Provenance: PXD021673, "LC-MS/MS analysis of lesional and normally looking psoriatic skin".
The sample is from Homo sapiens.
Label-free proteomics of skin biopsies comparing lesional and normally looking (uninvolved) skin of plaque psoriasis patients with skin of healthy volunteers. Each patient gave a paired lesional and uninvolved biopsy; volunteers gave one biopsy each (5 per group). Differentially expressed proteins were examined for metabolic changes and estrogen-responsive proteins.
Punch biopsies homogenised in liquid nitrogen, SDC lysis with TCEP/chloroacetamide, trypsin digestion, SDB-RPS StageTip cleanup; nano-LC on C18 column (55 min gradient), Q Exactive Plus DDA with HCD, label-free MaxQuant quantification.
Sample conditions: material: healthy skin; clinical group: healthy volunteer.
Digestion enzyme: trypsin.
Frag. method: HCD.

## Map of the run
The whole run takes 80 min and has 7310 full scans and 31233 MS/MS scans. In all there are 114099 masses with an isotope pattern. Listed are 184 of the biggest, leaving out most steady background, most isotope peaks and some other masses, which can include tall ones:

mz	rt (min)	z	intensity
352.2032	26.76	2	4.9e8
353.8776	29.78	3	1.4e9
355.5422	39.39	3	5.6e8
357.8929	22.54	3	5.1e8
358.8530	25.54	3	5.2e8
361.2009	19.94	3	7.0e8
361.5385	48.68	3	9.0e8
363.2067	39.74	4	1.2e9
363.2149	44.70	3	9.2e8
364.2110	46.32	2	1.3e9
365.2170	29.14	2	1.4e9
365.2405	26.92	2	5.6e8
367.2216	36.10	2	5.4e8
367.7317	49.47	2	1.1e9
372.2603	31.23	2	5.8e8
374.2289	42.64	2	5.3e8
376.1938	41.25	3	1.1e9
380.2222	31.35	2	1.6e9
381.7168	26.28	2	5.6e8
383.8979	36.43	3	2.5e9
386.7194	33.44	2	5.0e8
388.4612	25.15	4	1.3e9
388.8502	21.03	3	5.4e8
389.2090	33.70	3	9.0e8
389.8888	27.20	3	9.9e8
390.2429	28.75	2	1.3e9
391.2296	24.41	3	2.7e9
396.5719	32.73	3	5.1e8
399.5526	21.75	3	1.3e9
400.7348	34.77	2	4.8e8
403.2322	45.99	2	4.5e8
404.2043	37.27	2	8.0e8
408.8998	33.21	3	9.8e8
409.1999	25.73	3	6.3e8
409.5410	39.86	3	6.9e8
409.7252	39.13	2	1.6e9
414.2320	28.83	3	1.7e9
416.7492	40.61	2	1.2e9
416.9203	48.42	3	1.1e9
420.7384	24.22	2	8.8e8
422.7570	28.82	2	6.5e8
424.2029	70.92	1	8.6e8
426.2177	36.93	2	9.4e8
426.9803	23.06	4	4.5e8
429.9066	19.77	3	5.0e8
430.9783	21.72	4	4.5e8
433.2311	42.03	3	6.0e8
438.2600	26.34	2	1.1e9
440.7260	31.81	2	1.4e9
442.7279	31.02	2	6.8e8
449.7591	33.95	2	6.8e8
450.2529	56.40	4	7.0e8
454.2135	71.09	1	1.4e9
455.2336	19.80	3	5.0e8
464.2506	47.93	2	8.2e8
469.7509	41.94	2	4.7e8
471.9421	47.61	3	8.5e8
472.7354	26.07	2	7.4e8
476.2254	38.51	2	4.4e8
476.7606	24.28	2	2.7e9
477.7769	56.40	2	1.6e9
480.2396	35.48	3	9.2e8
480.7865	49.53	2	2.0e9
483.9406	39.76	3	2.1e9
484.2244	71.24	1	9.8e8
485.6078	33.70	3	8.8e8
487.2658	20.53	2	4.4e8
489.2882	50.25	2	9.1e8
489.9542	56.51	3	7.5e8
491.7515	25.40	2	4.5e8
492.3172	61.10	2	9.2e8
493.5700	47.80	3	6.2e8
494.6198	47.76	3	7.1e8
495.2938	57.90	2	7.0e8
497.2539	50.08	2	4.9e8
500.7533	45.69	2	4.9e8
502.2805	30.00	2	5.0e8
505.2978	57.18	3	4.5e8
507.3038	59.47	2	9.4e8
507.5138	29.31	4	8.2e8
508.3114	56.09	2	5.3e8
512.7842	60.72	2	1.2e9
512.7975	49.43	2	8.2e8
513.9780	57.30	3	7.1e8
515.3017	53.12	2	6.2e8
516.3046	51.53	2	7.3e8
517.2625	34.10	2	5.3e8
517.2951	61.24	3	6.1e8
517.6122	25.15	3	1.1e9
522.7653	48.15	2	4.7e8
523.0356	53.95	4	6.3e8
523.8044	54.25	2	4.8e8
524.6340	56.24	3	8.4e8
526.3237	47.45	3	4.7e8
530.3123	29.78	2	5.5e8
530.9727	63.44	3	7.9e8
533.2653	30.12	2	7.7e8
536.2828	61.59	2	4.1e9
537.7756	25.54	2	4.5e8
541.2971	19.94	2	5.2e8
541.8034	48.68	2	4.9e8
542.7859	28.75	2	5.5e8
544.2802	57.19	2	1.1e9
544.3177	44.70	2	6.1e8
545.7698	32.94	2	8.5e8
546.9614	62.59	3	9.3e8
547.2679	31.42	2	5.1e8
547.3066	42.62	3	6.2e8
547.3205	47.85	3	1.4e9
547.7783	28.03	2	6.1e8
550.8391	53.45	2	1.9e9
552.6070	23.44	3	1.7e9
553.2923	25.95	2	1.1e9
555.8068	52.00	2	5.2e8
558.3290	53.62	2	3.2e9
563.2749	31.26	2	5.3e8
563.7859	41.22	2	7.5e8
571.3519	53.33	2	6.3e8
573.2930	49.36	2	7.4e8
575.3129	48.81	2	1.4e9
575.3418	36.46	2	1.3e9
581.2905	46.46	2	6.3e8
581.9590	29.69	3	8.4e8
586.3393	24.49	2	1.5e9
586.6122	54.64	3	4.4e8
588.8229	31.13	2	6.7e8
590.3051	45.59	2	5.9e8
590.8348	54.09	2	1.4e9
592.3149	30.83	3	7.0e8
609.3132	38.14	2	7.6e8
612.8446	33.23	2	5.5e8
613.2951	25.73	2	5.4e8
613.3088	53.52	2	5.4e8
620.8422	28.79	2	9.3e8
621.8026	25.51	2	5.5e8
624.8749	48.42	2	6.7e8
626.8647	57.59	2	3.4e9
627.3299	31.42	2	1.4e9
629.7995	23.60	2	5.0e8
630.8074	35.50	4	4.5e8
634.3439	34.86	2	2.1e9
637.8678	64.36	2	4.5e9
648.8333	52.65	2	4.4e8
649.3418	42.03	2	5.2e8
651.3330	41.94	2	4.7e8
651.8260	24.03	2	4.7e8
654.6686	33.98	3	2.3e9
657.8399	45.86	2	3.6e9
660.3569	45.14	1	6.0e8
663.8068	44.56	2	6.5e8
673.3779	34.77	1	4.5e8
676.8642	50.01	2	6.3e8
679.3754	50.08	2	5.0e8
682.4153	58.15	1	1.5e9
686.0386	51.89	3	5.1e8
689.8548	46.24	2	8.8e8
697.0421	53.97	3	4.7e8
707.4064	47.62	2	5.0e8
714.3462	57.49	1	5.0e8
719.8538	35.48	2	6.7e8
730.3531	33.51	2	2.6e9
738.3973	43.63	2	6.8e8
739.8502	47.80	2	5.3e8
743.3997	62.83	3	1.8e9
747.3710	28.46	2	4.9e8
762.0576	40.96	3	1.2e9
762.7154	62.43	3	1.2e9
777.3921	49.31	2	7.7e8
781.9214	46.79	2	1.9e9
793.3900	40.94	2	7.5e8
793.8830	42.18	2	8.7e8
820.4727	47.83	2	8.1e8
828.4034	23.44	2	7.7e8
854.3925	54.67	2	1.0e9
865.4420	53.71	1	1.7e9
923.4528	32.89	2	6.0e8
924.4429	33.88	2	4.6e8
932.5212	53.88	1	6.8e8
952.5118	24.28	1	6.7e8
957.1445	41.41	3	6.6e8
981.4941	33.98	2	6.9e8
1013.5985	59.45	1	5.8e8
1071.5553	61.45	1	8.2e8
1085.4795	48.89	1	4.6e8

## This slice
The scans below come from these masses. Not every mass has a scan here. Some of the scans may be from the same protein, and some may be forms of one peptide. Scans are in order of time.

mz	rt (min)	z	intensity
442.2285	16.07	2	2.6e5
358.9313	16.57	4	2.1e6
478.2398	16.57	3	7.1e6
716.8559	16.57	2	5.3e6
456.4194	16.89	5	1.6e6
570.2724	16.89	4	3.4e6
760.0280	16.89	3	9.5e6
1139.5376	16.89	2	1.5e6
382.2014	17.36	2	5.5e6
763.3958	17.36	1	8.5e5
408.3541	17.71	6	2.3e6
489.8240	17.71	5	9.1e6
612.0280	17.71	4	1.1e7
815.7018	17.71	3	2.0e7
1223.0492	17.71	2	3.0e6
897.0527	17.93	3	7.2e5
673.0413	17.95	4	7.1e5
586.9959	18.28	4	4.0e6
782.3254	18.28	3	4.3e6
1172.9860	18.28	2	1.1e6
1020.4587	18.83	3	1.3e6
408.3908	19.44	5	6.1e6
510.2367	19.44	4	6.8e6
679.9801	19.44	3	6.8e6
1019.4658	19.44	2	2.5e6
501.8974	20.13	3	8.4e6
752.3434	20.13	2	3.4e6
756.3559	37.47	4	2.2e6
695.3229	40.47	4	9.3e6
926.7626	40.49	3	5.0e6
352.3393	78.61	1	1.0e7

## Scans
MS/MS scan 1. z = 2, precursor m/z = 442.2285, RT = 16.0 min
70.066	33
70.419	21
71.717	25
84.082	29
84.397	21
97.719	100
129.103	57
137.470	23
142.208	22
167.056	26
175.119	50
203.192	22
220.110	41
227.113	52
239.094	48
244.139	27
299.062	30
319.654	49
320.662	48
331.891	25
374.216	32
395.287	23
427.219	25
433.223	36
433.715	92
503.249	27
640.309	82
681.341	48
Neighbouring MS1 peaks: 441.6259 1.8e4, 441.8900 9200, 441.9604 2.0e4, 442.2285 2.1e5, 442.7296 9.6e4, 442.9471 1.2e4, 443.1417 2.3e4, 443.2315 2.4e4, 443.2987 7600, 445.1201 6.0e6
Call: SRHEQAR (prob. 0.95)
Interpreted peaks: y(1) (175.119) | b(2)-NH3 (227.113) | b(2) (244.139) | b(5)++ (319.654) | y(5)++ (320.662) | y(3) (374.216) | precursor-H2O++ (433.223) | precursor-NH3++ (433.715) | y(4) (503.249) | y(5) (640.309)

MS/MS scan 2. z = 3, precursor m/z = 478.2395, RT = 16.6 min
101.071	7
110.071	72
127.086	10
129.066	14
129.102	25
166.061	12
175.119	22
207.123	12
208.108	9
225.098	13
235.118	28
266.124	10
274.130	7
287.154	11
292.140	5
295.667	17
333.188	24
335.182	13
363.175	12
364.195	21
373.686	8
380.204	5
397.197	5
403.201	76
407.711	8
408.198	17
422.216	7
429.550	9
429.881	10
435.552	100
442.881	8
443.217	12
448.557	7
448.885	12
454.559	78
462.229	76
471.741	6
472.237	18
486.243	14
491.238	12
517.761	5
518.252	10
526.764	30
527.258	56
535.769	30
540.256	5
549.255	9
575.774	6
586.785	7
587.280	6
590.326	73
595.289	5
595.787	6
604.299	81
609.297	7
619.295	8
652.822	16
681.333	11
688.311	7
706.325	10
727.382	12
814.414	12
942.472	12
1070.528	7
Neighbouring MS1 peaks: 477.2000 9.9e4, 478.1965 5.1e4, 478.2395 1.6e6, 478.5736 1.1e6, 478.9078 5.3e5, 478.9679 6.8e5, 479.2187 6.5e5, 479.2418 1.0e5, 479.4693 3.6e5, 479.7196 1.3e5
Call: AGPHQQSHKESAR (prob. 0.99)
Interpreted peaks: a(2) (101.071) | immonium H (110.071) | b(2) (129.066) | y(1) (175.119) | int PH-CO (207.123) | b(3)-H2O (208.108) | int SH (225.098) | int PH (235.118) | int HQ (266.124) | y(5)-NH3++ (287.154) | int GPH (292.140) | y(5)++ (295.667) | y(3) (333.188) | a(4) (335.182) | b(4) (363.175) | y(6)++ (364.195) | y(10)+++ (403.201) | y(7)++ (407.711) | y(11)+++ (435.552) | y(12)+++ (454.559) | y(4) (462.229) | y(8)++ (471.741) | precursor-H2O+++ (472.237) | b(9)++ (486.243) | b(5) (491.238) | y(9)-H2O++ (526.764) | y(9)-NH3++ (527.258) | y(9)++ (535.769) | y(5) (590.326) | y(10)-H2O++ (595.289) | y(10)-NH3++ (595.787) | y(10)++ (604.299) | b(6) (619.295) | y(11)++ (652.822) | y(12)++ (681.333) | b(7)-H2O (688.311) | b(7) (706.325) | y(6) (727.382) | y(7) (814.414) | y(8) (942.472) | y(9) (1070.528)

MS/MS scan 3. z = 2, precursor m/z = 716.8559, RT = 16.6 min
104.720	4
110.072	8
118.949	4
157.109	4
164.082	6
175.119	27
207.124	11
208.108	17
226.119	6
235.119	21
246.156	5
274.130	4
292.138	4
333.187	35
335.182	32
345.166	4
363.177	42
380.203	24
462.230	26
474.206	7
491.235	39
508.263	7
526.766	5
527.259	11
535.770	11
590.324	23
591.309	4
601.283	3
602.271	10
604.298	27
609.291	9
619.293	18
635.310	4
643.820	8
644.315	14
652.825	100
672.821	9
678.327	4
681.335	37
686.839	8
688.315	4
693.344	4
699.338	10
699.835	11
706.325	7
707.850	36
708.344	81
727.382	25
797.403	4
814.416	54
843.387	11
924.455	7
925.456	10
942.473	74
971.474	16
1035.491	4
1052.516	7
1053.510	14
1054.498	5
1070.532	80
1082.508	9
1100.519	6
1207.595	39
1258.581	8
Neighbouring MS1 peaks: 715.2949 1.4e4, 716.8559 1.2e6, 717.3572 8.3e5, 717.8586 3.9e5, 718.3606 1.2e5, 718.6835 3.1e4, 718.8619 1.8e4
Same neutral mass as scan 2, in a different charge state and at about the same time. Shared peaks include scan 2's y(6), y(7), y(8), y(9), y(9)++, y(10)++, y(11)++ and y(12)++.
Call: AGPHQQSHKESAR (prob. 0.99)
Interpreted peaks: immonium H (110.072) | y(1)-H2O (157.109) | y(1) (175.119) | int PH-CO (207.124) | b(3)-H2O (208.108) | b(3) (226.119) | int PH (235.119) | y(2) (246.156) | int GPH (292.138) | y(3) (333.187) | a(4) (335.182) | b(4)-H2O (345.166) | b(4) (363.177) | y(4) (462.230) | b(5)-NH3 (474.206) | b(5) (491.235) | y(9)-H2O++ (526.766) | y(9)-NH3++ (527.259) | y(9)++ (535.770) | y(5) (590.324) | b(6)-H2O (601.283) | b(6)-NH3 (602.271) | y(10)++ (604.298) | b(6) (619.293) | y(11)-H2O++ (643.820) | y(11)-NH3++ (644.315) | y(11)++ (652.825) | y(12)-NH3++ (672.821) | a(7) (678.327) | y(12)++ (681.335) | b(7)-H2O (688.315) | b(7) (706.325) | precursor-H2O++ (707.850) | precursor-NH3++ (708.344) | y(6) (727.382) | y(7) (814.416) | b(8) (843.387) | y(8)-H2O (924.455) | y(8)-NH3 (925.456) | y(8) (942.473) | b(9) (971.474) | y(9)-H2O (1052.516) | y(9)-NH3 (1053.510) | y(9) (1070.532) | b(10)-H2O (1082.508) | b(10) (1100.519) | y(10) (1207.595) | b(12) (1258.581)

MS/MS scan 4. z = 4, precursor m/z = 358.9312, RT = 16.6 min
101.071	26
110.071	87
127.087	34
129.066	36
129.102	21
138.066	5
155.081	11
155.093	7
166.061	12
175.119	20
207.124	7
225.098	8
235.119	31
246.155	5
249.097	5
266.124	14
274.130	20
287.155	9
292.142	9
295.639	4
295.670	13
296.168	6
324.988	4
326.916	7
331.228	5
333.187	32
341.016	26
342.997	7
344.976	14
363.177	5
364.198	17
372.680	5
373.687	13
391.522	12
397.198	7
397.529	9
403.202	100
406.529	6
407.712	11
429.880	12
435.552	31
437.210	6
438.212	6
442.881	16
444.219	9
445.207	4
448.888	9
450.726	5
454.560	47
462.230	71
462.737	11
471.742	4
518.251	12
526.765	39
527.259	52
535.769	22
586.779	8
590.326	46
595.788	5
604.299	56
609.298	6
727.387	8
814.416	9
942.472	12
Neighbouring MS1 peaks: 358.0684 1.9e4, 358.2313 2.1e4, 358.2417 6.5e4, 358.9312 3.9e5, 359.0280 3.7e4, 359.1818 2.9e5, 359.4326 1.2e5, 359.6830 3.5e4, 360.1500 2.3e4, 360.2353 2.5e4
The same neutral mass as scan 2, in a different charge state and at about the same time. The peaks in common include scan 2's y(7)++, y(8), y(8)++, y(9)++, y(10)++, y(10)+++, y(11)+++ and y(12)+++.
Call: AGPHQQSHKESAR (prob. 0.99)
Interpreted peaks: a(2) (101.071) | immonium H (110.071) | int GP-CO (127.087) | b(2) (129.066) | int GP (155.081) | y(1) (175.119) | int PH-CO (207.124) | int SH (225.098) | int PH (235.119) | y(2) (246.155) | int HQ (266.124) | y(5)-NH3++ (287.155) | int GPH (292.142) | y(11)++++ (326.916) | y(3) (333.187) | b(4) (363.177) | y(6)++ (364.198) | y(10)+++ (403.202) | y(7)++ (407.712) | y(11)+++ (435.552) | y(4)-H2O (444.219) | y(4)-NH3 (445.207) | y(12)+++ (454.560) | y(4) (462.230) | y(8)-H2O++ (462.737) | y(8)++ (471.742) | y(9)-H2O++ (526.765) | y(9)-NH3++ (527.259) | y(9)++ (535.769) | y(5) (590.326) | y(10)-NH3++ (595.788) | y(10)++ (604.299) | y(6) (727.387) | y(7) (814.416) | y(8) (942.472)

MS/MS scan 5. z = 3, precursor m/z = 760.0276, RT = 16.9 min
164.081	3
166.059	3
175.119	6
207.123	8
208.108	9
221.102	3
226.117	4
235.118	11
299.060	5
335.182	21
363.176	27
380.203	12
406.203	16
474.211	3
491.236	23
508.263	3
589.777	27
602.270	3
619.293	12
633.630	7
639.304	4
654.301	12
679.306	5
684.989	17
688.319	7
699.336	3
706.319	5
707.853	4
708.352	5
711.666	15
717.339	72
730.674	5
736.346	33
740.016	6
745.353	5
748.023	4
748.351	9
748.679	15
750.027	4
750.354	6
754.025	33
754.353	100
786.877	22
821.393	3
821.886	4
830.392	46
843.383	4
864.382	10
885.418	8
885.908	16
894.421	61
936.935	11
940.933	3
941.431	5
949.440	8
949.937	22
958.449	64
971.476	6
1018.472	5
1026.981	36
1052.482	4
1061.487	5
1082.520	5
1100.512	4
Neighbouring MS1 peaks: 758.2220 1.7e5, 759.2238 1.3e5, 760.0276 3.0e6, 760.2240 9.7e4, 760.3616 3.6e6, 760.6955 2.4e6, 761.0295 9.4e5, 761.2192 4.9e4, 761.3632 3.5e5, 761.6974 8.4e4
Compared with scan 3, this peptide measures about 845.36 Da heavier. Shared peaks include scan 3's b(4), b(5), b(6), b(7), b(8), b(9), b(10) and y(1). Moved by the same mass, divided by the ion's charge: that scan's y(9)++ to 958.449 (y(18)++ here), y(10)++ to 1026.981 (y(19)++ here).
Call: AGPHQQSHKESARGQSGESSGR (prob. 0.99)
Interpreted peaks: y(1) (175.119) | int PH-CO (207.123) | b(3)-H2O (208.108) | b(3) (226.117) | int PH (235.118) | a(4) (335.182) | b(4) (363.176) | y(4) (406.203) | b(5)-NH3 (474.211) | b(5) (491.236) | y(12)++ (589.777) | b(6)-NH3 (602.270) | b(6) (619.293) | y(13)++ (654.301) | y(7) (679.306) | y(19)+++ (684.989) | b(7)-H2O (688.319) | b(13)-NH3++ (699.336) | b(7) (706.319) | b(13)++ (707.853) | b(13)++ 13C (708.352) | y(20)+++ (717.339) | y(21)+++ (736.346) | precursor-H2O+++ (754.025) | precursor-NH3+++ (754.353) | y(15)++ (786.877) | y(16)-H2O++ (821.393) | y(16)-NH3++ (821.886) | y(16)++ (830.392) | b(8) (843.383) | y(9) (864.382) | y(17)-H2O++ (885.418) | y(17)-NH3++ (885.908) | y(17)++ (894.421) | b(18)++ (936.935) | y(18)-H2O++ (949.440) | y(18)-NH3++ (949.937) | y(18)++ (958.449) | b(9) (971.476) | y(19)-NH3++ (1018.472) | y(19)++ (1026.981) | b(21)++ (1052.482) | b(10)-H2O (1082.520) | b(10) (1100.512)

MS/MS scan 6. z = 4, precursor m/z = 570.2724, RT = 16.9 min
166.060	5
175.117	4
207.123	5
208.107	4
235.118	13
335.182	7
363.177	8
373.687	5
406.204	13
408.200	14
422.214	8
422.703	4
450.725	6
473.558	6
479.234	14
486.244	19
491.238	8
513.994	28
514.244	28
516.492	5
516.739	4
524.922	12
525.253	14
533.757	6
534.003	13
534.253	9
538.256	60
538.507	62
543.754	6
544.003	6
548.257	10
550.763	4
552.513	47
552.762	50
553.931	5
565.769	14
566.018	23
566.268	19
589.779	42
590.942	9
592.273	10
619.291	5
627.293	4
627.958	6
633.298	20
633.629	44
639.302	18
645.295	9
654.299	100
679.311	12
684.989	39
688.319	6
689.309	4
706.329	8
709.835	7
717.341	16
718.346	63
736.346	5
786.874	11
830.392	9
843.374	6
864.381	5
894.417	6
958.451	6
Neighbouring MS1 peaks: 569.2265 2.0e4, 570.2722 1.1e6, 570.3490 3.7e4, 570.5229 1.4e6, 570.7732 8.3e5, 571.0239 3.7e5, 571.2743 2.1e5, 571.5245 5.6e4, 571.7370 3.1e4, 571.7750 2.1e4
The same neutral mass as scan 5, in a different charge state and at about the same time. Recurring here: that scan's y(13)++, y(15)++, y(16)++, y(17)++, y(18)++, y(19)+++, y(20)+++ and y(21)+++.
Call: AGPHQQSHKESARGQSGESSGR (prob. 0.99)
Interpreted peaks: y(1) (175.117) | int PH-CO (207.123) | b(3)-H2O (208.107) | int PH (235.118) | a(4) (335.182) | b(4) (363.177) | y(4) (406.204) | y(14)+++ (479.234) | b(9)++ (486.244) | b(5) (491.238) | y(19)++++ (513.994) | y(19)++++ 13C (514.244) | y(15)+++ (524.922) | y(15)+++ 13C (525.253) | y(20)++++ (538.256) | y(20)++++ 13C (538.507) | b(10)++ (550.763) | y(21)++++ (552.513) | y(21)++++ 13C (552.762) | y(16)+++ (553.931) | precursor-H2O++++ (565.769) | precursor-NH3++++ (566.018) | precursor-NH3++++ 13C (566.268) | y(12)++ (589.779) | y(6) (592.273) | b(6) (619.291) | y(18)+++ (639.302) | y(13)-H2O++ (645.295) | y(13)++ (654.299) | y(19)+++ (684.989) | b(7)-H2O (688.319) | b(7) (706.329) | y(14)-NH3++ (709.835) | y(20)+++ (717.341) | y(14)++ (718.346) | y(21)+++ (736.346) | y(15)++ (786.874) | y(16)++ (830.392) | b(8) (843.374) | y(9) (864.381) | y(17)++ (894.417) | y(18)++ (958.451)

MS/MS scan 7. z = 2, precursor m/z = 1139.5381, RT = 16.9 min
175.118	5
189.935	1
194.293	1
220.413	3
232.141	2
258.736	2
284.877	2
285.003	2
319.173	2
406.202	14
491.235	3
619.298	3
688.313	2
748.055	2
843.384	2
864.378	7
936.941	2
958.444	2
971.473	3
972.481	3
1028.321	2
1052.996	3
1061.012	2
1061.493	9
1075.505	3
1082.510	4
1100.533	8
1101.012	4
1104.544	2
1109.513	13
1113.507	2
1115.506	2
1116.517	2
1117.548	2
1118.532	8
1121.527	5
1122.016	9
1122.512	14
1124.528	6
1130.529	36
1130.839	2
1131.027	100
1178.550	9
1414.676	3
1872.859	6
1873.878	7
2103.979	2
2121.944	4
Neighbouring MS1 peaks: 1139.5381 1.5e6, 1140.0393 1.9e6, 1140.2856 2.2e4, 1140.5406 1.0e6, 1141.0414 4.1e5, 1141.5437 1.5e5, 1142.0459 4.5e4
Same neutral mass as scan 5, at another charge and at about the same time. The peaks in common include scan 5's b(8), b(9), b(10), b(18)++, y(1), y(4), y(9) and y(18)++.
Call: AGPHQQSHKESARGQSGESSGR (prob. 0.99)
Interpreted peaks: y(1) (175.118) | y(2) (232.141) | y(3) (319.173) | y(4) (406.202) | b(5) (491.235) | b(6) (619.298) | b(7)-H2O (688.313) | b(8) (843.384) | y(9) (864.378) | b(18)++ (936.941) | y(18)++ (958.444) | b(9) (971.473) | b(9) 13C (972.481) | y(20)++ (1075.505) | b(10)-H2O (1082.510) | b(10) (1100.533) | precursor-H2O++ (1130.529) | precursor-NH3++ (1131.027) | y(12) (1178.550) | b(13) (1414.676) | b(18) (1872.859) | b(18) 13C (1873.878) | b(21) (2103.979)

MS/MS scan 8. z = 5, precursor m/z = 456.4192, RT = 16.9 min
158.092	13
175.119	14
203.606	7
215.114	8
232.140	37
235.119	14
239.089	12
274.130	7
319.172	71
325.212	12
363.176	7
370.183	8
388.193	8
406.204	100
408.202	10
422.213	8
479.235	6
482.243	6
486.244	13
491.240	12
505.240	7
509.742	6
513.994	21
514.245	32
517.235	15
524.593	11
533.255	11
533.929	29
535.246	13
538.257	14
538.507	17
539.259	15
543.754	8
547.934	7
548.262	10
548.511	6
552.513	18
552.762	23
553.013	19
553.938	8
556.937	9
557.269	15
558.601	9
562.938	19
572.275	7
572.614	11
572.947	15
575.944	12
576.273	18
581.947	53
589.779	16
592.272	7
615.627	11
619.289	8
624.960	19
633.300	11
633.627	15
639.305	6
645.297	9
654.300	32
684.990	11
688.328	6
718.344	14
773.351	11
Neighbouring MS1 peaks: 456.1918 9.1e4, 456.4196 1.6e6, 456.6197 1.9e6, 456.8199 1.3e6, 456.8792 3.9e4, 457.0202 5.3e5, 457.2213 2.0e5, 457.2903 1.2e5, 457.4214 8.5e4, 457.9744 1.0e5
The same neutral mass as scan 6, in a different charge state and at about the same time. Shared peaks include that scan's y(4), y(6), y(12)++, y(13)++, y(14)++, y(14)+++, y(18)+++ and y(19)+++.
Call: AGPHQQSHKESARGQSGESSGR (prob. 0.99)
Interpreted peaks: y(1)-NH3 (158.092) | y(1) (175.119) | y(4)++ (203.606) | y(2)-NH3 (215.114) | y(2) (232.140) | int PH (235.119) | y(3) (319.172) | b(4) (363.176) | y(4)-H2O (388.193) | y(4) (406.204) | y(14)+++ (479.235) | b(9)++ (486.244) | b(5) (491.240) | y(5)-H2O (517.235) | b(15)+++ (533.929) | y(5) (535.246) | b(16)+++ (562.938) | b(17)+++ (581.947) | y(12)++ (589.779) | y(6) (592.272) | b(6) (619.289) | b(18)+++ (624.960) | y(18)+++ (639.305) | y(13)-H2O++ (645.297) | y(13)++ (654.300) | y(19)+++ (684.990) | y(14)++ (718.344)

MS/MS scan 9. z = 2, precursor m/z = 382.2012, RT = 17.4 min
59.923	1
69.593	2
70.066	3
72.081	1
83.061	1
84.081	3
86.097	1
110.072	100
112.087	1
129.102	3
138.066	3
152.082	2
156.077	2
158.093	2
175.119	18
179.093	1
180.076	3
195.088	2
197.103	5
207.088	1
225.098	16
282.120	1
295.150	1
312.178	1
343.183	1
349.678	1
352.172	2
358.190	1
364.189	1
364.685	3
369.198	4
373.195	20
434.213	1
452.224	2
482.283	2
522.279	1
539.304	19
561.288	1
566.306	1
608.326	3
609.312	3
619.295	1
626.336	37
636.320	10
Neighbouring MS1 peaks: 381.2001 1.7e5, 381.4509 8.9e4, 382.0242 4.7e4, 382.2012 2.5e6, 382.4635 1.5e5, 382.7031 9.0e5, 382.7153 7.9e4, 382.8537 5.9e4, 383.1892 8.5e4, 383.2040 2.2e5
Call: HSGIGHR (prob. 0.99)
Interpreted peaks: immonium L/I (86.097) | immonium H (110.072) | immonium R-NH3 (112.087) | y(1)-NH3 (158.093) | y(1) (175.119) | int GH (195.088) | a(2) (197.103) | b(2)-H2O (207.088) | b(2) (225.098) | b(3) (282.120) | y(2) (312.178) | y(3)-NH3 (352.172) | y(3) (369.198) | precursor-H2O++ (373.195) | b(5)-H2O (434.213) | b(5) (452.224) | y(4) (482.283) | y(5)-NH3 (522.279) | y(5) (539.304) | y(6)-H2O (608.326) | y(6)-NH3 (609.312) | y(6) (626.336)

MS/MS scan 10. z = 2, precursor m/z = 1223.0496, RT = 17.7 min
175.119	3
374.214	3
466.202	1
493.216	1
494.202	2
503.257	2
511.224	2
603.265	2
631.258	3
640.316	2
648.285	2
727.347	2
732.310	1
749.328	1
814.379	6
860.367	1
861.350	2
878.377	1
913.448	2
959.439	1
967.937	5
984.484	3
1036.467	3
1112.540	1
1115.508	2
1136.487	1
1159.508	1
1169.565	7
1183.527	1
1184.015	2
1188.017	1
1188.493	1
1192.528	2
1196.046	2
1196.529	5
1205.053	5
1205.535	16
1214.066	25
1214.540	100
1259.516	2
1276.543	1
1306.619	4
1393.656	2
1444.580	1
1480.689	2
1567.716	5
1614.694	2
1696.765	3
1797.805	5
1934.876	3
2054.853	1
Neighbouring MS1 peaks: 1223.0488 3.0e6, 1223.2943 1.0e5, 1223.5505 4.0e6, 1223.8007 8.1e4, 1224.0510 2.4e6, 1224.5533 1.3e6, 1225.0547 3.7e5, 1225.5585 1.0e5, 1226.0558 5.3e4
Call: QSGTHHTESSSHGQAVSSHEQAR (prob. 0.99)
Interpreted peaks: y(1) (175.119) | y(3) (374.214) | int HEQA (466.202) | b(5)-H2O (493.216) | b(5)-NH3 (494.202) | y(4) (503.257) | b(5) (511.224) | b(6)-NH3 (631.258) | y(5) (640.316) | b(6) (648.285) | y(6) (727.347) | b(7)-NH3 (732.310) | b(7) (749.328) | y(7) (814.379) | b(8)-H2O (860.367) | b(8)-NH3 (861.350) | b(8) (878.377) | y(8) (913.448) | y(18)++ (967.937) | y(9) (984.484) | y(19)++ (1036.467) | y(10) (1112.540) | y(21)++ (1115.508) | y(11) (1169.565) | precursor-NH3++ (1214.540) | y(12) (1306.619) | y(13) (1393.656) | b(14)-NH3 (1444.580) | y(14) (1480.689) | y(15) (1567.716) | b(16)-NH3 (1614.694) | y(16) (1696.765) | y(17) (1797.805) | y(18) (1934.876) | b(20)-NH3 (2054.853)

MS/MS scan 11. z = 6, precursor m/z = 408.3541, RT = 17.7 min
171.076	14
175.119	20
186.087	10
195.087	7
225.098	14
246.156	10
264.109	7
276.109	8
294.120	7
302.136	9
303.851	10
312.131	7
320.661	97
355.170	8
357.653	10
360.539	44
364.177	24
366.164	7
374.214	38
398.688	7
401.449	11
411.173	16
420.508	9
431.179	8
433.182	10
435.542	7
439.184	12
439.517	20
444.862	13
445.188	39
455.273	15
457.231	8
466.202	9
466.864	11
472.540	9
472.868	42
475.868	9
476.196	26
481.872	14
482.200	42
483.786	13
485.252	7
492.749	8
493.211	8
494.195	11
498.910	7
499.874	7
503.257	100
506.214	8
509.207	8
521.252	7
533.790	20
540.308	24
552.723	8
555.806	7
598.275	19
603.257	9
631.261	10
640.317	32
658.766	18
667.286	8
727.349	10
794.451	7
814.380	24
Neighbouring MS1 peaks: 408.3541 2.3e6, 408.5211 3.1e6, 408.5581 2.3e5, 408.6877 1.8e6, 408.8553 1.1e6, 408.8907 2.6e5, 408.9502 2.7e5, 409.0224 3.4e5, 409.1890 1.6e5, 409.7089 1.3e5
Same neutral mass as scan 10, at another charge and at about the same time. Shared peaks include scan 10's y(1), y(3), y(4), y(5), y(6) and y(7).
Call: QSGTHHTESSSHGQAVSSHEQAR (prob. 0.90)
Interpreted peaks: y(1) (175.119) | int GQ (186.087) | int HG (195.087) | int SH (225.098) | y(2) (246.156) | int SSH-H2O (294.120) | int SSH (312.131) | y(5)++ (320.661) | y(6)-H2O++ (355.170) | y(6)++ (364.177) | b(7)-H2O++ (366.164) | y(3) (374.214) | y(7)-H2O++ (398.688) | b(8)-NH3++ (431.179) | b(13)+++ (445.188) | y(8)++ (457.231) | int HEQA (466.202) | int SHEQ (482.200) | y(4)-H2O (485.252) | y(9)++ (492.749) | b(5)-H2O (493.211) | b(5)-NH3 (494.195) | y(4) (503.257) | b(6)-NH3 (631.261) | y(5) (640.317) | b(13)-NH3++ (658.766) | b(13)++ (667.286) | y(6) (727.349) | y(7) (814.380)

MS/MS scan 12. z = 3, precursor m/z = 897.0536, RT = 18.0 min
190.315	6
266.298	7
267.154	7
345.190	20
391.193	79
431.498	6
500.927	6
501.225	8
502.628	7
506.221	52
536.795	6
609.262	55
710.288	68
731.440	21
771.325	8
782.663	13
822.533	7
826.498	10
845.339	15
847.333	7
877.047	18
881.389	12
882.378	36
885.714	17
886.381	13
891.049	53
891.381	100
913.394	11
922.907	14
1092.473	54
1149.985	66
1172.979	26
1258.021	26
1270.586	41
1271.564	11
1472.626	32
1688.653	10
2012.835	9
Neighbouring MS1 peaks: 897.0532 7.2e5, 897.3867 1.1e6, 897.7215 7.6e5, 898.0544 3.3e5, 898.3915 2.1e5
Call: TSRHQGSSVSQDSDSERHSDDSER (prob. 0.90)
Interpreted peaks: b(3) (345.190) | y(3) (391.193) | y(8)++ (501.225) | y(4) (506.221) | y(10)++ (609.262) | y(12)++ (710.288) | b(15)-H2O++ (771.325) | y(7) (845.339) | precursor-H2O+++ (891.049) | precursor-NH3+++ (891.381) | b(17)++ (922.907) | b(20)++ (1092.473) | b(21)++ (1149.985) | y(21)++ (1172.979) | b(23)++ (1258.021) | b(12) (1270.586) | b(14) (1472.626)

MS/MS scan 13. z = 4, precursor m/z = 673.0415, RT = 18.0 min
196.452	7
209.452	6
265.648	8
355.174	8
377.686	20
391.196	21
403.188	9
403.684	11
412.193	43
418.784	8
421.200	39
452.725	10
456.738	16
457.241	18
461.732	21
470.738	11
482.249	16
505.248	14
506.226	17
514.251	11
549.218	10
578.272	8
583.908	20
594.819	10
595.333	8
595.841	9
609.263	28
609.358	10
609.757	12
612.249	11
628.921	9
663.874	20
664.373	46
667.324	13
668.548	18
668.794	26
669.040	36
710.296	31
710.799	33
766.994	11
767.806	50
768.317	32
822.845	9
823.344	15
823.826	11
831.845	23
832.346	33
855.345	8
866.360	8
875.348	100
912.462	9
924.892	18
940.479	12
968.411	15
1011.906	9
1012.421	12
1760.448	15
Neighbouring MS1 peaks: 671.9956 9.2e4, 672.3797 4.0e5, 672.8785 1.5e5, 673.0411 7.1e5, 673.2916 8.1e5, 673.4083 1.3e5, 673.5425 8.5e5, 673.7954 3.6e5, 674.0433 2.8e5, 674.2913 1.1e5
The same neutral mass as scan 12, in a different charge state and at about the same time. The peaks in common include that scan's y(3), y(4), y(10)++ and y(12)++.
Call: TSRHQGSSVSQDSDSERHSDDSER (prob. 0.90)
Interpreted peaks: b(7)++ (377.686) | y(3) (391.196) | b(8)-H2O++ (412.193) | b(8)++ (421.200) | b(9)-H2O++ (461.732) | b(9)++ (470.738) | b(4) (482.249) | b(10)-H2O++ (505.248) | y(4) (506.226) | b(10)++ (514.251) | b(11)++ (578.272) | y(15)+++ (583.908) | y(10)++ (609.263) | b(6) (667.324) | precursor-H2O++++ (668.548) | precursor-NH3++++ (668.794) | precursor-NH3++++ 13C (669.040) | y(12)++ (710.296) | y(12)++ 13C (710.799) | b(21)+++ (766.994) | y(13)++ (767.806) | y(14)-H2O++ (822.845) | y(14)-H2O++ 13C (823.344) | y(14)++ (831.845) | y(14)++ 13C (832.346) | y(15)-H2O++ (866.360) | y(15)++ (875.348) | y(16)++ (924.892) | b(9) (940.479) | y(17)++ (968.411) | y(18)++ (1011.906)

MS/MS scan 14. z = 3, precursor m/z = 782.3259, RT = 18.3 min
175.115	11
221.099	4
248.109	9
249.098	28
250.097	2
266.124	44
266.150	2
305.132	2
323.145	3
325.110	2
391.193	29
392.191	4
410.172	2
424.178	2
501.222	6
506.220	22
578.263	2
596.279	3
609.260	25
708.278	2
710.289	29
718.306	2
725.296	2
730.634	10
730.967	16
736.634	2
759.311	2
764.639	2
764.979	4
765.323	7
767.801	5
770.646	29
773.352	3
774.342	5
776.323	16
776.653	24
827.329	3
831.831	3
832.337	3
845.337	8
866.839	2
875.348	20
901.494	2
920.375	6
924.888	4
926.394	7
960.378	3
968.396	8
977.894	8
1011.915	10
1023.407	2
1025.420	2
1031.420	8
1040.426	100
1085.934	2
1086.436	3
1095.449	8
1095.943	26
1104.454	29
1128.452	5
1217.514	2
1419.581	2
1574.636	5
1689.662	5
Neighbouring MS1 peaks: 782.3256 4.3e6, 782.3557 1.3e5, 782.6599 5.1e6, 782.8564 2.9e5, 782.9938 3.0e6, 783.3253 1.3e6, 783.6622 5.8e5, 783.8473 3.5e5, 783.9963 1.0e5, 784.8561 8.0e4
Against scan 13, this peptide measures about 344.18 Da lighter. Shared peaks include scan 13's y(10)++, y(12)++, y(13)++, y(14)++, y(15)++, y(16)++, y(17)++ and y(18)++. Moved by the same mass: that scan's b(6) to 323.145 (b(3) here).
Call: HQGSSVSQDSDSERHSDDSER (prob. 0.99)
Interpreted peaks: b(2)-NH3 (249.098) | b(2) (266.124) | b(3)-H2O (305.132) | b(3) (323.145) | y(3) (391.193) | y(8)++ (501.222) | y(4) (506.220) | b(6)-H2O (578.263) | b(6) (596.279) | y(10)++ (609.260) | y(6) (708.278) | y(12)++ (710.289) | y(20)+++ (736.634) | y(13)++ (767.801) | precursor-H2O+++ (776.323) | precursor-NH3+++ (776.653) | y(7)-H2O (827.329) | y(14)++ (831.831) | y(14)++ 13C (832.337) | y(7) (845.337) | y(15)-NH3++ (866.839) | y(15)++ (875.348) | b(17)++ (920.375) | y(16)++ (924.888) | b(9) (926.394) | y(17)++ (968.396) | b(18)++ (977.894) | y(18)++ (1011.915) | y(19)-H2O++ (1031.420) | y(19)++ (1040.426) | b(20)++ (1085.934) | b(20)++ 13C (1086.436) | y(20)-H2O++ (1095.449) | y(20)-NH3++ (1095.943) | y(20)++ (1104.454) | b(11) (1128.452) | y(10) (1217.514) | y(12) (1419.581)

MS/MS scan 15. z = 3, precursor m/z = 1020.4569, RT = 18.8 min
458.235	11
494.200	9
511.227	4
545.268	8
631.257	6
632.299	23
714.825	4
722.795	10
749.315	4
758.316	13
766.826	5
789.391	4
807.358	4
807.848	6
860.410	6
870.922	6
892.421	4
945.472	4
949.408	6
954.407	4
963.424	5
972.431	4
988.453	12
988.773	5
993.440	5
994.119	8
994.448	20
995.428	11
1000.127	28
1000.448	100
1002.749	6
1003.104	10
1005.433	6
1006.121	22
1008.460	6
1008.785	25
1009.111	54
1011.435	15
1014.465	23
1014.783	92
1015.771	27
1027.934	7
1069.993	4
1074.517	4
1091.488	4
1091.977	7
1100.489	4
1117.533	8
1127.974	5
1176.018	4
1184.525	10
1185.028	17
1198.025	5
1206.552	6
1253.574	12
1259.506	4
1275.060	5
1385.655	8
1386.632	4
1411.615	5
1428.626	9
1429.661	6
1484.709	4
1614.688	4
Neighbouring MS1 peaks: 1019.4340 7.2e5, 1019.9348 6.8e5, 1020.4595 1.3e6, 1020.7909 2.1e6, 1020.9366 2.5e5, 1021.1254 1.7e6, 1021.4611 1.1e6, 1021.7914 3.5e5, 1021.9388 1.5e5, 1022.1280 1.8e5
Call: QSGTHHTESSSHGQAVSSHEQAR(cit)SSPGER (prob. 0.40) or none of these (prob. 0.60)
Interpreted peaks: y(4) (458.235) | b(5)-NH3 (494.200) | b(5) (511.227) | y(5) (545.268) | b(6)-NH3 (631.257) | y(6) (632.299) | y(13)++ (714.825) | b(14)-NH3++ (722.795) | b(15)-NH3++ (758.316) | b(15)++ (766.826) | y(7) (789.391) | b(16)-H2O++ (807.358) | b(16)-NH3++ (807.848) | y(8) (860.410) | y(17)++ (892.421) | b(19)-NH3++ (963.424) | precursor-H2O+++ (1014.465) | precursor-NH3+++ (1014.783) | b(20)-NH3++ (1027.934) | y(21)++ (1091.488) | b(21)-NH3++ (1091.977) | b(21)++ (1100.489) | y(10) (1117.533) | y(23)-NH3++ (1198.025) | y(23)++ (1206.552) | b(12)-NH3 (1259.506) | y(24)++ (1275.060) | y(13)-NH3 (1411.615) | y(13) (1428.626) | b(16)-NH3 (1614.688)

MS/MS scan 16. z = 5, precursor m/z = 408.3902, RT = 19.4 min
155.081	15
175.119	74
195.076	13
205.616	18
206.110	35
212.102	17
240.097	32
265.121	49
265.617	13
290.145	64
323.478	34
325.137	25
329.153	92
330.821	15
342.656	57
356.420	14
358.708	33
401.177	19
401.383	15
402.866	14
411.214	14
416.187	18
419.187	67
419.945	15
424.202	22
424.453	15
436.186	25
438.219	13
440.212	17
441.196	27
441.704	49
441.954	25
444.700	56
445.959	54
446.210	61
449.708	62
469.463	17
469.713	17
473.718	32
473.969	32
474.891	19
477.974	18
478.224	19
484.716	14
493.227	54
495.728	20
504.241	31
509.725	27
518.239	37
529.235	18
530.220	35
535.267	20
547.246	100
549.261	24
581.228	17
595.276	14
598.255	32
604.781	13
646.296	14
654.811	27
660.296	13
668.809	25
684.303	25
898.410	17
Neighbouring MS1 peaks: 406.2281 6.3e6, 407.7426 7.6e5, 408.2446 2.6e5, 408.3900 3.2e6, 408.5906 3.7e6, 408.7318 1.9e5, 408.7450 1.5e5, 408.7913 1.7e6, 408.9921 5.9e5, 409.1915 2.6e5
Call: EQSRDGSRHPGFHQEDR (prob. 0.99)
Interpreted peaks: int PG (155.081) | y(1) (175.119) | b(2)-H2O (240.097) | y(4)-H2O++ (265.121) | y(2) (290.145) | y(8)+++ (329.153) | y(5)++ (342.656) | y(3)-H2O (401.177) | y(6)++ (416.187) | y(3) (419.187) | y(7)-NH3++ (436.186) | int GSRH (438.219) | y(7)++ (444.700) | b(8)-H2O++ (449.708) | y(12)+++ (474.891) | y(8)-NH3++ (484.716) | y(8)++ (493.227) | b(9)-H2O++ (518.239) | y(4)-H2O (529.235) | y(4)-NH3 (530.220) | y(4) (547.246) | b(11)-H2O++ (595.276) | b(5)-H2O (598.255) | b(12)-H2O++ (668.809) | y(5) (684.303) | b(8)-H2O (898.410)

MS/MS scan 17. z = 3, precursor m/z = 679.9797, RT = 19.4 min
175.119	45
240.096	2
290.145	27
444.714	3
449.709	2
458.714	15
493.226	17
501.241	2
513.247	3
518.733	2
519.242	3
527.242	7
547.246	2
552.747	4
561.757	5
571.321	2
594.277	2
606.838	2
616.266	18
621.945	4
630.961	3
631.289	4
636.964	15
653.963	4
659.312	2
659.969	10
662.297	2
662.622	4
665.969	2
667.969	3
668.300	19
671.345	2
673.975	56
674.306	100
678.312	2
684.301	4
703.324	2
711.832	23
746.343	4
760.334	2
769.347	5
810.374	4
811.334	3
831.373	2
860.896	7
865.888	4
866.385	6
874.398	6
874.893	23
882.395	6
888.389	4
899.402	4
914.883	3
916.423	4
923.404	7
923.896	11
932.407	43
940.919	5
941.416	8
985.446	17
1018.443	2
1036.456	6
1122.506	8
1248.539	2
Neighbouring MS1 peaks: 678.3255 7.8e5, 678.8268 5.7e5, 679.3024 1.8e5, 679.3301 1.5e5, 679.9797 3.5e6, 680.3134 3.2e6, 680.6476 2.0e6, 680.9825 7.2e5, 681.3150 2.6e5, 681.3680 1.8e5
The same neutral mass as scan 16, at another charge and at about the same time. Shared peaks include scan 16's y(1), y(2), y(4), y(5) and y(8)++.
Call: EQSRDGSRHPGFHQEDR (prob. 0.99)
Interpreted peaks: y(1) (175.119) | b(2)-H2O (240.096) | y(2) (290.145) | b(8)-H2O++ (449.709) | b(8)++ (458.714) | y(8)++ (493.226) | b(4) (501.241) | b(9)-NH3++ (518.733) | b(9)++ (527.242) | y(4) (547.246) | y(9)-H2O++ (552.747) | y(9)++ (561.757) | y(15)+++ (594.277) | b(5) (616.266) | y(10)-NH3++ (631.289) | y(16)+++ (636.964) | precursor-H2O+++ (673.975) | precursor-NH3+++ (674.306) | y(5) (684.301) | y(12)-NH3++ (703.324) | y(12)++ (711.832) | b(13)++ (746.343) | y(13)++ (769.347) | b(14)++ (810.374) | y(6) (831.373) | b(15)-H2O++ (865.888) | b(15)-NH3++ (866.385) | b(15)++ (874.893) | y(15)-NH3++ (882.395) | y(7) (888.389) | b(8)-NH3 (899.402) | b(8) (916.423) | b(16)-H2O++ (923.404) | b(16)-NH3++ (923.896) | b(16)++ (932.407) | y(8) (985.446) | b(9)-NH3 (1036.456) | y(9) (1122.506)

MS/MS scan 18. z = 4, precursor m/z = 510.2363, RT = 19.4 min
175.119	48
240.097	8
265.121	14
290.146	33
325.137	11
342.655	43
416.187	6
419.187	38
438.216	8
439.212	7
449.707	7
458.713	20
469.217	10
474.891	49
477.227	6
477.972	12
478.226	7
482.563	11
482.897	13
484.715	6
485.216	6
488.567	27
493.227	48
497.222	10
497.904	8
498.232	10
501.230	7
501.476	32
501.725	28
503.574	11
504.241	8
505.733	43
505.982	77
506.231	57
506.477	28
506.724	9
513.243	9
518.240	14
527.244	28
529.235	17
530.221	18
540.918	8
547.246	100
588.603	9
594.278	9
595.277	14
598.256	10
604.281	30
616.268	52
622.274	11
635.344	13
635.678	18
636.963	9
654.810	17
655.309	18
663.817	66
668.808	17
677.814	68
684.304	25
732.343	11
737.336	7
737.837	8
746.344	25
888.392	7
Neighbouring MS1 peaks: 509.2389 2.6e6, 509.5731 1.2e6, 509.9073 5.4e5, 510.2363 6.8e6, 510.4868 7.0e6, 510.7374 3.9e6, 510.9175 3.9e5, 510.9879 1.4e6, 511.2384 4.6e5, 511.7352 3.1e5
Same neutral mass as scan 17, at another charge and at about the same time. Shared peaks include that scan's y(1), y(2), y(4), y(5), y(7), y(8)++, y(15)+++ and y(16)+++.
Call: EQSRDGSRHPGFHQEDR (prob. 0.99)
Interpreted peaks: y(1) (175.119) | b(2)-H2O (240.097) | y(4)-H2O++ (265.121) | y(2) (290.146) | y(5)++ (342.655) | y(6)++ (416.187) | y(3) (419.187) | b(8)-H2O++ (449.707) | b(8)++ (458.713) | y(12)+++ (474.891) | y(16)++++ (477.972) | y(16)++++ 13C (478.226) | y(8)-NH3++ (484.715) | y(8)-NH3++ 13C (485.216) | y(8)++ (493.227) | b(13)+++ (497.904) | precursor-H2O++++ (505.733) | precursor-NH3++++ (505.982) | precursor-NH3++++ 13C (506.231) | precursor-NH3++++ 13C2 (506.477) | precursor-NH3++++ 13C3 (506.724) | b(9)-H2O++ (518.240) | b(9)++ (527.244) | y(4)-H2O (529.235) | y(4)-NH3 (530.221) | y(4) (547.246) | y(15)+++ (594.278) | b(11)-H2O++ (595.277) | b(5)-H2O (598.256) | b(11)++ (604.281) | b(5) (616.268) | y(16)+++ (636.963) | b(12)-H2O++ (668.808) | b(12)++ (677.814) | y(5) (684.304) | b(13)-H2O++ (737.336) | b(13)-NH3++ (737.837) | b(13)++ (746.344) | y(7) (888.392)

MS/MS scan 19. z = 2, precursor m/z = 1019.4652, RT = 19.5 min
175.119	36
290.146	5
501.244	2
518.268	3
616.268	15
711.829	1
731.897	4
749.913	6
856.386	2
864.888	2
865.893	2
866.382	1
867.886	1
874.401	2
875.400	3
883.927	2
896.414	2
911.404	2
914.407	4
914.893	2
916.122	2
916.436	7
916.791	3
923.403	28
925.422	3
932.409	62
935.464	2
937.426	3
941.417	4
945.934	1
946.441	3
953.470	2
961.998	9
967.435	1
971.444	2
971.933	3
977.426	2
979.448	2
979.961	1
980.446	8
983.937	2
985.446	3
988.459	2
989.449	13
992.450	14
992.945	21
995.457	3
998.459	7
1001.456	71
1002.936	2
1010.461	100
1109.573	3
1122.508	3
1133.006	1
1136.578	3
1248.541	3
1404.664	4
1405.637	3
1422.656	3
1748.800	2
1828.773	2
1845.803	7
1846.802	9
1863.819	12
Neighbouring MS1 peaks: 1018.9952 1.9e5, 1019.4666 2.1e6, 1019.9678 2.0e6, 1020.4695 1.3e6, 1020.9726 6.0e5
The same neutral mass as scan 18, in a different charge state and at about the same time. Shared peaks include that scan's b(5), y(1) and y(2).
Call: EQSRDGSRHPGFHQEDR (prob. 0.90)
Interpreted peaks: y(1) (175.119) | y(2) (290.146) | b(4) (501.244) | b(5) (616.268) | y(12)++ (711.829) | b(15)-H2O++ (865.893) | b(15)-NH3++ (866.382) | b(8) (916.436) | b(16)-H2O++ (923.403) | b(16)++ (932.409) | y(16)-H2O++ (945.934) | y(16)-NH3++ (946.441) | y(8)-H2O (967.435) | y(8) (985.446) | precursor-H2O++ (1010.461) | y(9) (1122.508) | y(12)-H2O (1404.664) | y(12)-NH3 (1405.637) | y(12) (1422.656) | b(15) (1748.800) | b(16)-H2O (1845.803) | b(16)-NH3 (1846.802) | b(16) (1863.819)

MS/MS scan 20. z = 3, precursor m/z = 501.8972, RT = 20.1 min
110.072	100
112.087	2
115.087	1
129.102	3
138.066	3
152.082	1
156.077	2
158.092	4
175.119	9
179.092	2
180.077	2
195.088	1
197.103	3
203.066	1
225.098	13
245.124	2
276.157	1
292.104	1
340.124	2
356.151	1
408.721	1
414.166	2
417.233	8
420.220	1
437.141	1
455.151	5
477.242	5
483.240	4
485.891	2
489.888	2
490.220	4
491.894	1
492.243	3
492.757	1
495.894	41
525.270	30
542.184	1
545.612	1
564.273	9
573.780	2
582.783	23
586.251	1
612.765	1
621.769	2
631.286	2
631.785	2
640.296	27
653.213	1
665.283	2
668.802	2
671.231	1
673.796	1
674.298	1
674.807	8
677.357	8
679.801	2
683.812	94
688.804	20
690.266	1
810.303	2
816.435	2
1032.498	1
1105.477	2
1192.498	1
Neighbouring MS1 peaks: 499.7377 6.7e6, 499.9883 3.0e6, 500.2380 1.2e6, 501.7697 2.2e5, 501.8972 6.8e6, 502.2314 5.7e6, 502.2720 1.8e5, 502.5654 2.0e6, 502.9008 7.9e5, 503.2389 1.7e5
Call: HSDDSERLSGSASR (prob. 0.99)
Interpreted peaks: immonium H (110.072) | immonium R-NH3 (112.087) | y(1)-NH3 (158.092) | y(1) (175.119) | a(2) (197.103) | int SD (203.066) | b(2) (225.098) | y(2)-NH3 (245.124) | b(3) (340.124) | y(8)-NH3++ (408.721) | b(7)++ (414.166) | y(8)++ (417.233) | y(4) (420.220) | b(4)-H2O (437.141) | b(4) (455.151) | y(5) (477.242) | precursor-H2O+++ (495.894) | y(10)++ (525.270) | b(5) (542.184) | y(6) (564.273) | y(11)-H2O++ (573.780) | y(11)++ (582.783) | b(11)++ (586.251) | b(12)-H2O++ (612.765) | b(12)++ (621.769) | y(12)-H2O++ (631.286) | y(12)-NH3++ (631.785) | y(12)++ (640.296) | b(6)-H2O (653.213) | b(13)++ (665.283) | b(6) (671.231) | y(13)-H2O++ (674.807) | y(7) (677.357) | y(13)++ (683.812) | b(7)-NH3 (810.303) | y(8)-NH3 (816.435) | y(10)-NH3 (1032.498)

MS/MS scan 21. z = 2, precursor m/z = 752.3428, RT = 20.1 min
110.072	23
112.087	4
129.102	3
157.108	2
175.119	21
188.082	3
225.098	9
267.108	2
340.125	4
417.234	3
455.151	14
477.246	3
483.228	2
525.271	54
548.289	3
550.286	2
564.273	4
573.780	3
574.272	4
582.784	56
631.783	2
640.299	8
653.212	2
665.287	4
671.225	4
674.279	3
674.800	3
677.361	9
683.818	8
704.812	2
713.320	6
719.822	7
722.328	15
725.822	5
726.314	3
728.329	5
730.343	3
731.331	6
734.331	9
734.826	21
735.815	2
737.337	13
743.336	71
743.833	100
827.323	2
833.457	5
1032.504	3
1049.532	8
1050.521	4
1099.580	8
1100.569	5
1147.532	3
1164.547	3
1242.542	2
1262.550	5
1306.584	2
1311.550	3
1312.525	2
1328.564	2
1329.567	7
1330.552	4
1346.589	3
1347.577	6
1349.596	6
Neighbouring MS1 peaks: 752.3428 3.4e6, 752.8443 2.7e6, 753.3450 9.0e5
Same neutral mass as scan 20, at another charge and at about the same time. Shared peaks include scan 20's y(5), y(6), y(7), y(8)++, y(10)++, y(11)++, y(12)++ and y(13)++.
Call: HSDDSERLSGSASR (prob. 0.99)
Interpreted peaks: immonium H (110.072) | immonium R-NH3 (112.087) | y(1)-H2O (157.108) | y(1) (175.119) | b(2) (225.098) | b(3) (340.125) | y(8)++ (417.234) | b(4) (455.151) | y(5) (477.246) | y(10)++ (525.271) | y(6) (564.273) | y(11)-H2O++ (573.780) | y(11)-NH3++ (574.272) | y(11)++ (582.784) | y(12)-NH3++ (631.783) | y(12)++ (640.299) | b(6)-H2O (653.212) | b(13)++ (665.287) | b(6) (671.225) | y(7) (677.361) | y(13)++ (683.818) | precursor-H2O++ (743.336) | precursor-NH3++ (743.833) | b(7) (827.323) | y(8) (833.457) | y(10)-NH3 (1032.504) | y(10) (1049.532) | y(11)-NH3 (1147.532) | b(12) (1242.542) | y(12)-NH3 (1262.550) | b(13)-H2O (1311.550) | b(13) (1329.567) | y(13)-NH3 (1349.596)

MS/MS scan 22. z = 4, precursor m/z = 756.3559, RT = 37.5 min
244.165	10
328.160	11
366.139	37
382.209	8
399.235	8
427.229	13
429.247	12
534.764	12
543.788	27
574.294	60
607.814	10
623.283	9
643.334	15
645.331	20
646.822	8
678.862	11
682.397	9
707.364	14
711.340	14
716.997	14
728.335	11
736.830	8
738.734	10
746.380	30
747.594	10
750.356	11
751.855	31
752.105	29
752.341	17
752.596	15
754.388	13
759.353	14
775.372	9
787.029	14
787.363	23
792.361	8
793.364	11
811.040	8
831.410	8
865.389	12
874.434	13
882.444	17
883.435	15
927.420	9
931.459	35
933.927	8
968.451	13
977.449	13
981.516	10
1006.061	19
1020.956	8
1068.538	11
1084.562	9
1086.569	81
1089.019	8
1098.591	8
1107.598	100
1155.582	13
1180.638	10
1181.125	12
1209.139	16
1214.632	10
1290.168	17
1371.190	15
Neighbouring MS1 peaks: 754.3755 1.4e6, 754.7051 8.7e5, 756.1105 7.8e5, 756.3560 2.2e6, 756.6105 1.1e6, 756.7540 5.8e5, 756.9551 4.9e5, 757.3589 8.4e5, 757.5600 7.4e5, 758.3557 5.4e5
Call: SRSFLYQVSSHEQSESTHGQTAPSTGGR isolated at M+1 (prob. 0.99)
Interpreted peaks: y(11)++ (534.764) | y(6) (574.294) | y(7) (645.331) | b(11)++ (646.822) | b(12)++ (711.340) | y(15)-NH3++ (728.335) | y(15)++ (736.830) | y(8) (746.380) | precursor-NH3++++ (751.855) | precursor-NH3++++ 13C (752.105) | b(6) (754.388) | b(20)+++ (759.353) | b(13)++ (775.372) | y(16)-NH3++ (792.361) | y(23)+++ (811.040) | y(17)++ (865.389) | y(9) (874.434) | b(7) (882.444) | y(10) (931.459) | y(18)++ (933.927) | b(17)-H2O++ (968.451) | b(17)++ (977.449) | b(8) (981.516) | y(20)++ (1020.956) | b(9) (1068.538) | b(10) (1155.582)

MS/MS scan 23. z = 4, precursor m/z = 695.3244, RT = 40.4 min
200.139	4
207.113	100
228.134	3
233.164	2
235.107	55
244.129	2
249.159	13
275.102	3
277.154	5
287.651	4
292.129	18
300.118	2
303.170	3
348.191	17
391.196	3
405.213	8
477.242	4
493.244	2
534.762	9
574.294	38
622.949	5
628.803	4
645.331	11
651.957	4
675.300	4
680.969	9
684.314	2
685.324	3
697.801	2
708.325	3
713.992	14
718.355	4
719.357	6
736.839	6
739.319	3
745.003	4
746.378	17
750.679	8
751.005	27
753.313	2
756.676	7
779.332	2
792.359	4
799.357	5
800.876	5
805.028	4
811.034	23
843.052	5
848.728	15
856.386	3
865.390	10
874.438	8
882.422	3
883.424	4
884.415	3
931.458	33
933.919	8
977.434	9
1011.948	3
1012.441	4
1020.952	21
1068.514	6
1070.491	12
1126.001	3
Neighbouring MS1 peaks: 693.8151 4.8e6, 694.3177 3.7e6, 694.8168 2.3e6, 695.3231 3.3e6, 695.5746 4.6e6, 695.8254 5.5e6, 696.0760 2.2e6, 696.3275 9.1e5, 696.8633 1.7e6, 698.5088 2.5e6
Call: SFLYQVSSHEQSESTHGQTAPSTGGR (prob. 0.99)
Interpreted peaks: int QV-CO (200.139) | a(2) (207.113) | int QV (228.134) | b(2) (235.107) | int LY-CO (249.159) | int LY (277.154) | y(6)++ (287.651) | int YQ (292.129) | b(3) (348.191) | int YQV (391.196) | int LYQ (405.213) | y(5) (477.242) | b(4)-H2O (493.244) | y(11)++ (534.762) | y(6) (574.294) | y(18)+++ (622.949) | y(13)++ (628.803) | y(7) (645.331) | y(19)+++ (651.957) | y(20)+++ (680.969) | y(14)-H2O++ (684.314) | y(21)+++ (713.992) | y(15)++ (736.839) | y(8) (746.378) | y(22)+++ (756.676) | y(16)-NH3++ (792.359) | y(16)++ (800.876) | y(23)+++ (811.034) | y(24)+++ (848.728) | y(17)-H2O++ (856.386) | y(17)++ (865.390) | y(9) (874.438) | y(10) (931.458) | y(18)++ (933.919) | y(19)++ (977.434) | y(20)-H2O++ (1011.948) | y(20)-NH3++ (1012.441) | y(20)++ (1020.952) | y(11) (1068.514) | y(21)++ (1070.491) | y(22)-NH3++ (1126.001)

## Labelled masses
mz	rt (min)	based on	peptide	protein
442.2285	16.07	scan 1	SRHEQAR	FLG
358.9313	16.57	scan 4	AGPHQQSHKESAR	FLG
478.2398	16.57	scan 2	AGPHQQSHKESAR	FLG
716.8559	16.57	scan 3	AGPHQQSHKESAR	FLG
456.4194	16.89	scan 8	AGPHQQSHKESARGQSGESSGR	FLG
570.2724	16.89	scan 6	AGPHQQSHKESARGQSGESSGR	FLG
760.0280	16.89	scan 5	AGPHQQSHKESARGQSGESSGR	FLG
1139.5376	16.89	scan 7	AGPHQQSHKESARGQSGESSGR	FLG
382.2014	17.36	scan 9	HSGIGHR	FLG
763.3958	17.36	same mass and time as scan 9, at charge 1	HSGIGHR	FLG
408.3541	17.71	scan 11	QSGTHHTESSSHGQAVSSHEQAR	FLG
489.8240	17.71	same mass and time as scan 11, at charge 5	QSGTHHTESSSHGQAVSSHEQAR	FLG
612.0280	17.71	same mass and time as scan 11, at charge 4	QSGTHHTESSSHGQAVSSHEQAR	FLG
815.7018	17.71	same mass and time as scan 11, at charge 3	QSGTHHTESSSHGQAVSSHEQAR	FLG
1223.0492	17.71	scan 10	QSGTHHTESSSHGQAVSSHEQAR	FLG
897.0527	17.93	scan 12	TSRHQGSSVSQDSDSERHSDDSER	FLG
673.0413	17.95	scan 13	TSRHQGSSVSQDSDSERHSDDSER	FLG
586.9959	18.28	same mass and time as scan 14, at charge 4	HQGSSVSQDSDSERHSDDSER	FLG
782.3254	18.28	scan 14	HQGSSVSQDSDSERHSDDSER	FLG
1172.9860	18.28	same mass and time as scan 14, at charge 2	HQGSSVSQDSDSERHSDDSER	FLG
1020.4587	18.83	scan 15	QSGTHHTESSSHGQAVSSHEQAR(cit)SSPGER (only a guess)	FLG, if the peptide is right
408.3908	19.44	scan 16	EQSRDGSRHPGFHQEDR	FLG
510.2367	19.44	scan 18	EQSRDGSRHPGFHQEDR	FLG
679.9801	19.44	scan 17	EQSRDGSRHPGFHQEDR	FLG
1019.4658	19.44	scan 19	EQSRDGSRHPGFHQEDR	FLG
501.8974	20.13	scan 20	HSDDSERLSGSASR	FLG
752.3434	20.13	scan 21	HSDDSERLSGSASR	FLG
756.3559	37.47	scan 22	SRSFLYQVSSHEQSESTHGQTAPSTGGR isolated at M+1	FLG
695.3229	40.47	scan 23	SFLYQVSSHEQSESTHGQTAPSTGGR	FLG
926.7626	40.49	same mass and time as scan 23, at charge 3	SFLYQVSSHEQSESTHGQTAPSTGGR	FLG
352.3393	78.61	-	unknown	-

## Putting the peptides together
- Scans 1, 2, 3, 4, 5, 6, 7, 8, 9, 10, 11, 12, 13, 14, 16, 17, 18, 19, 20, 21, 22 and 23: 11 peptides of Filaggrin (FLG, P20930). These scans cover residues 1262-1292, 1300-1316, 1328-1350, 1370-1376, 1416-1465 and 1468-1474 of its 4061 residues. Scan 15 may belong here too.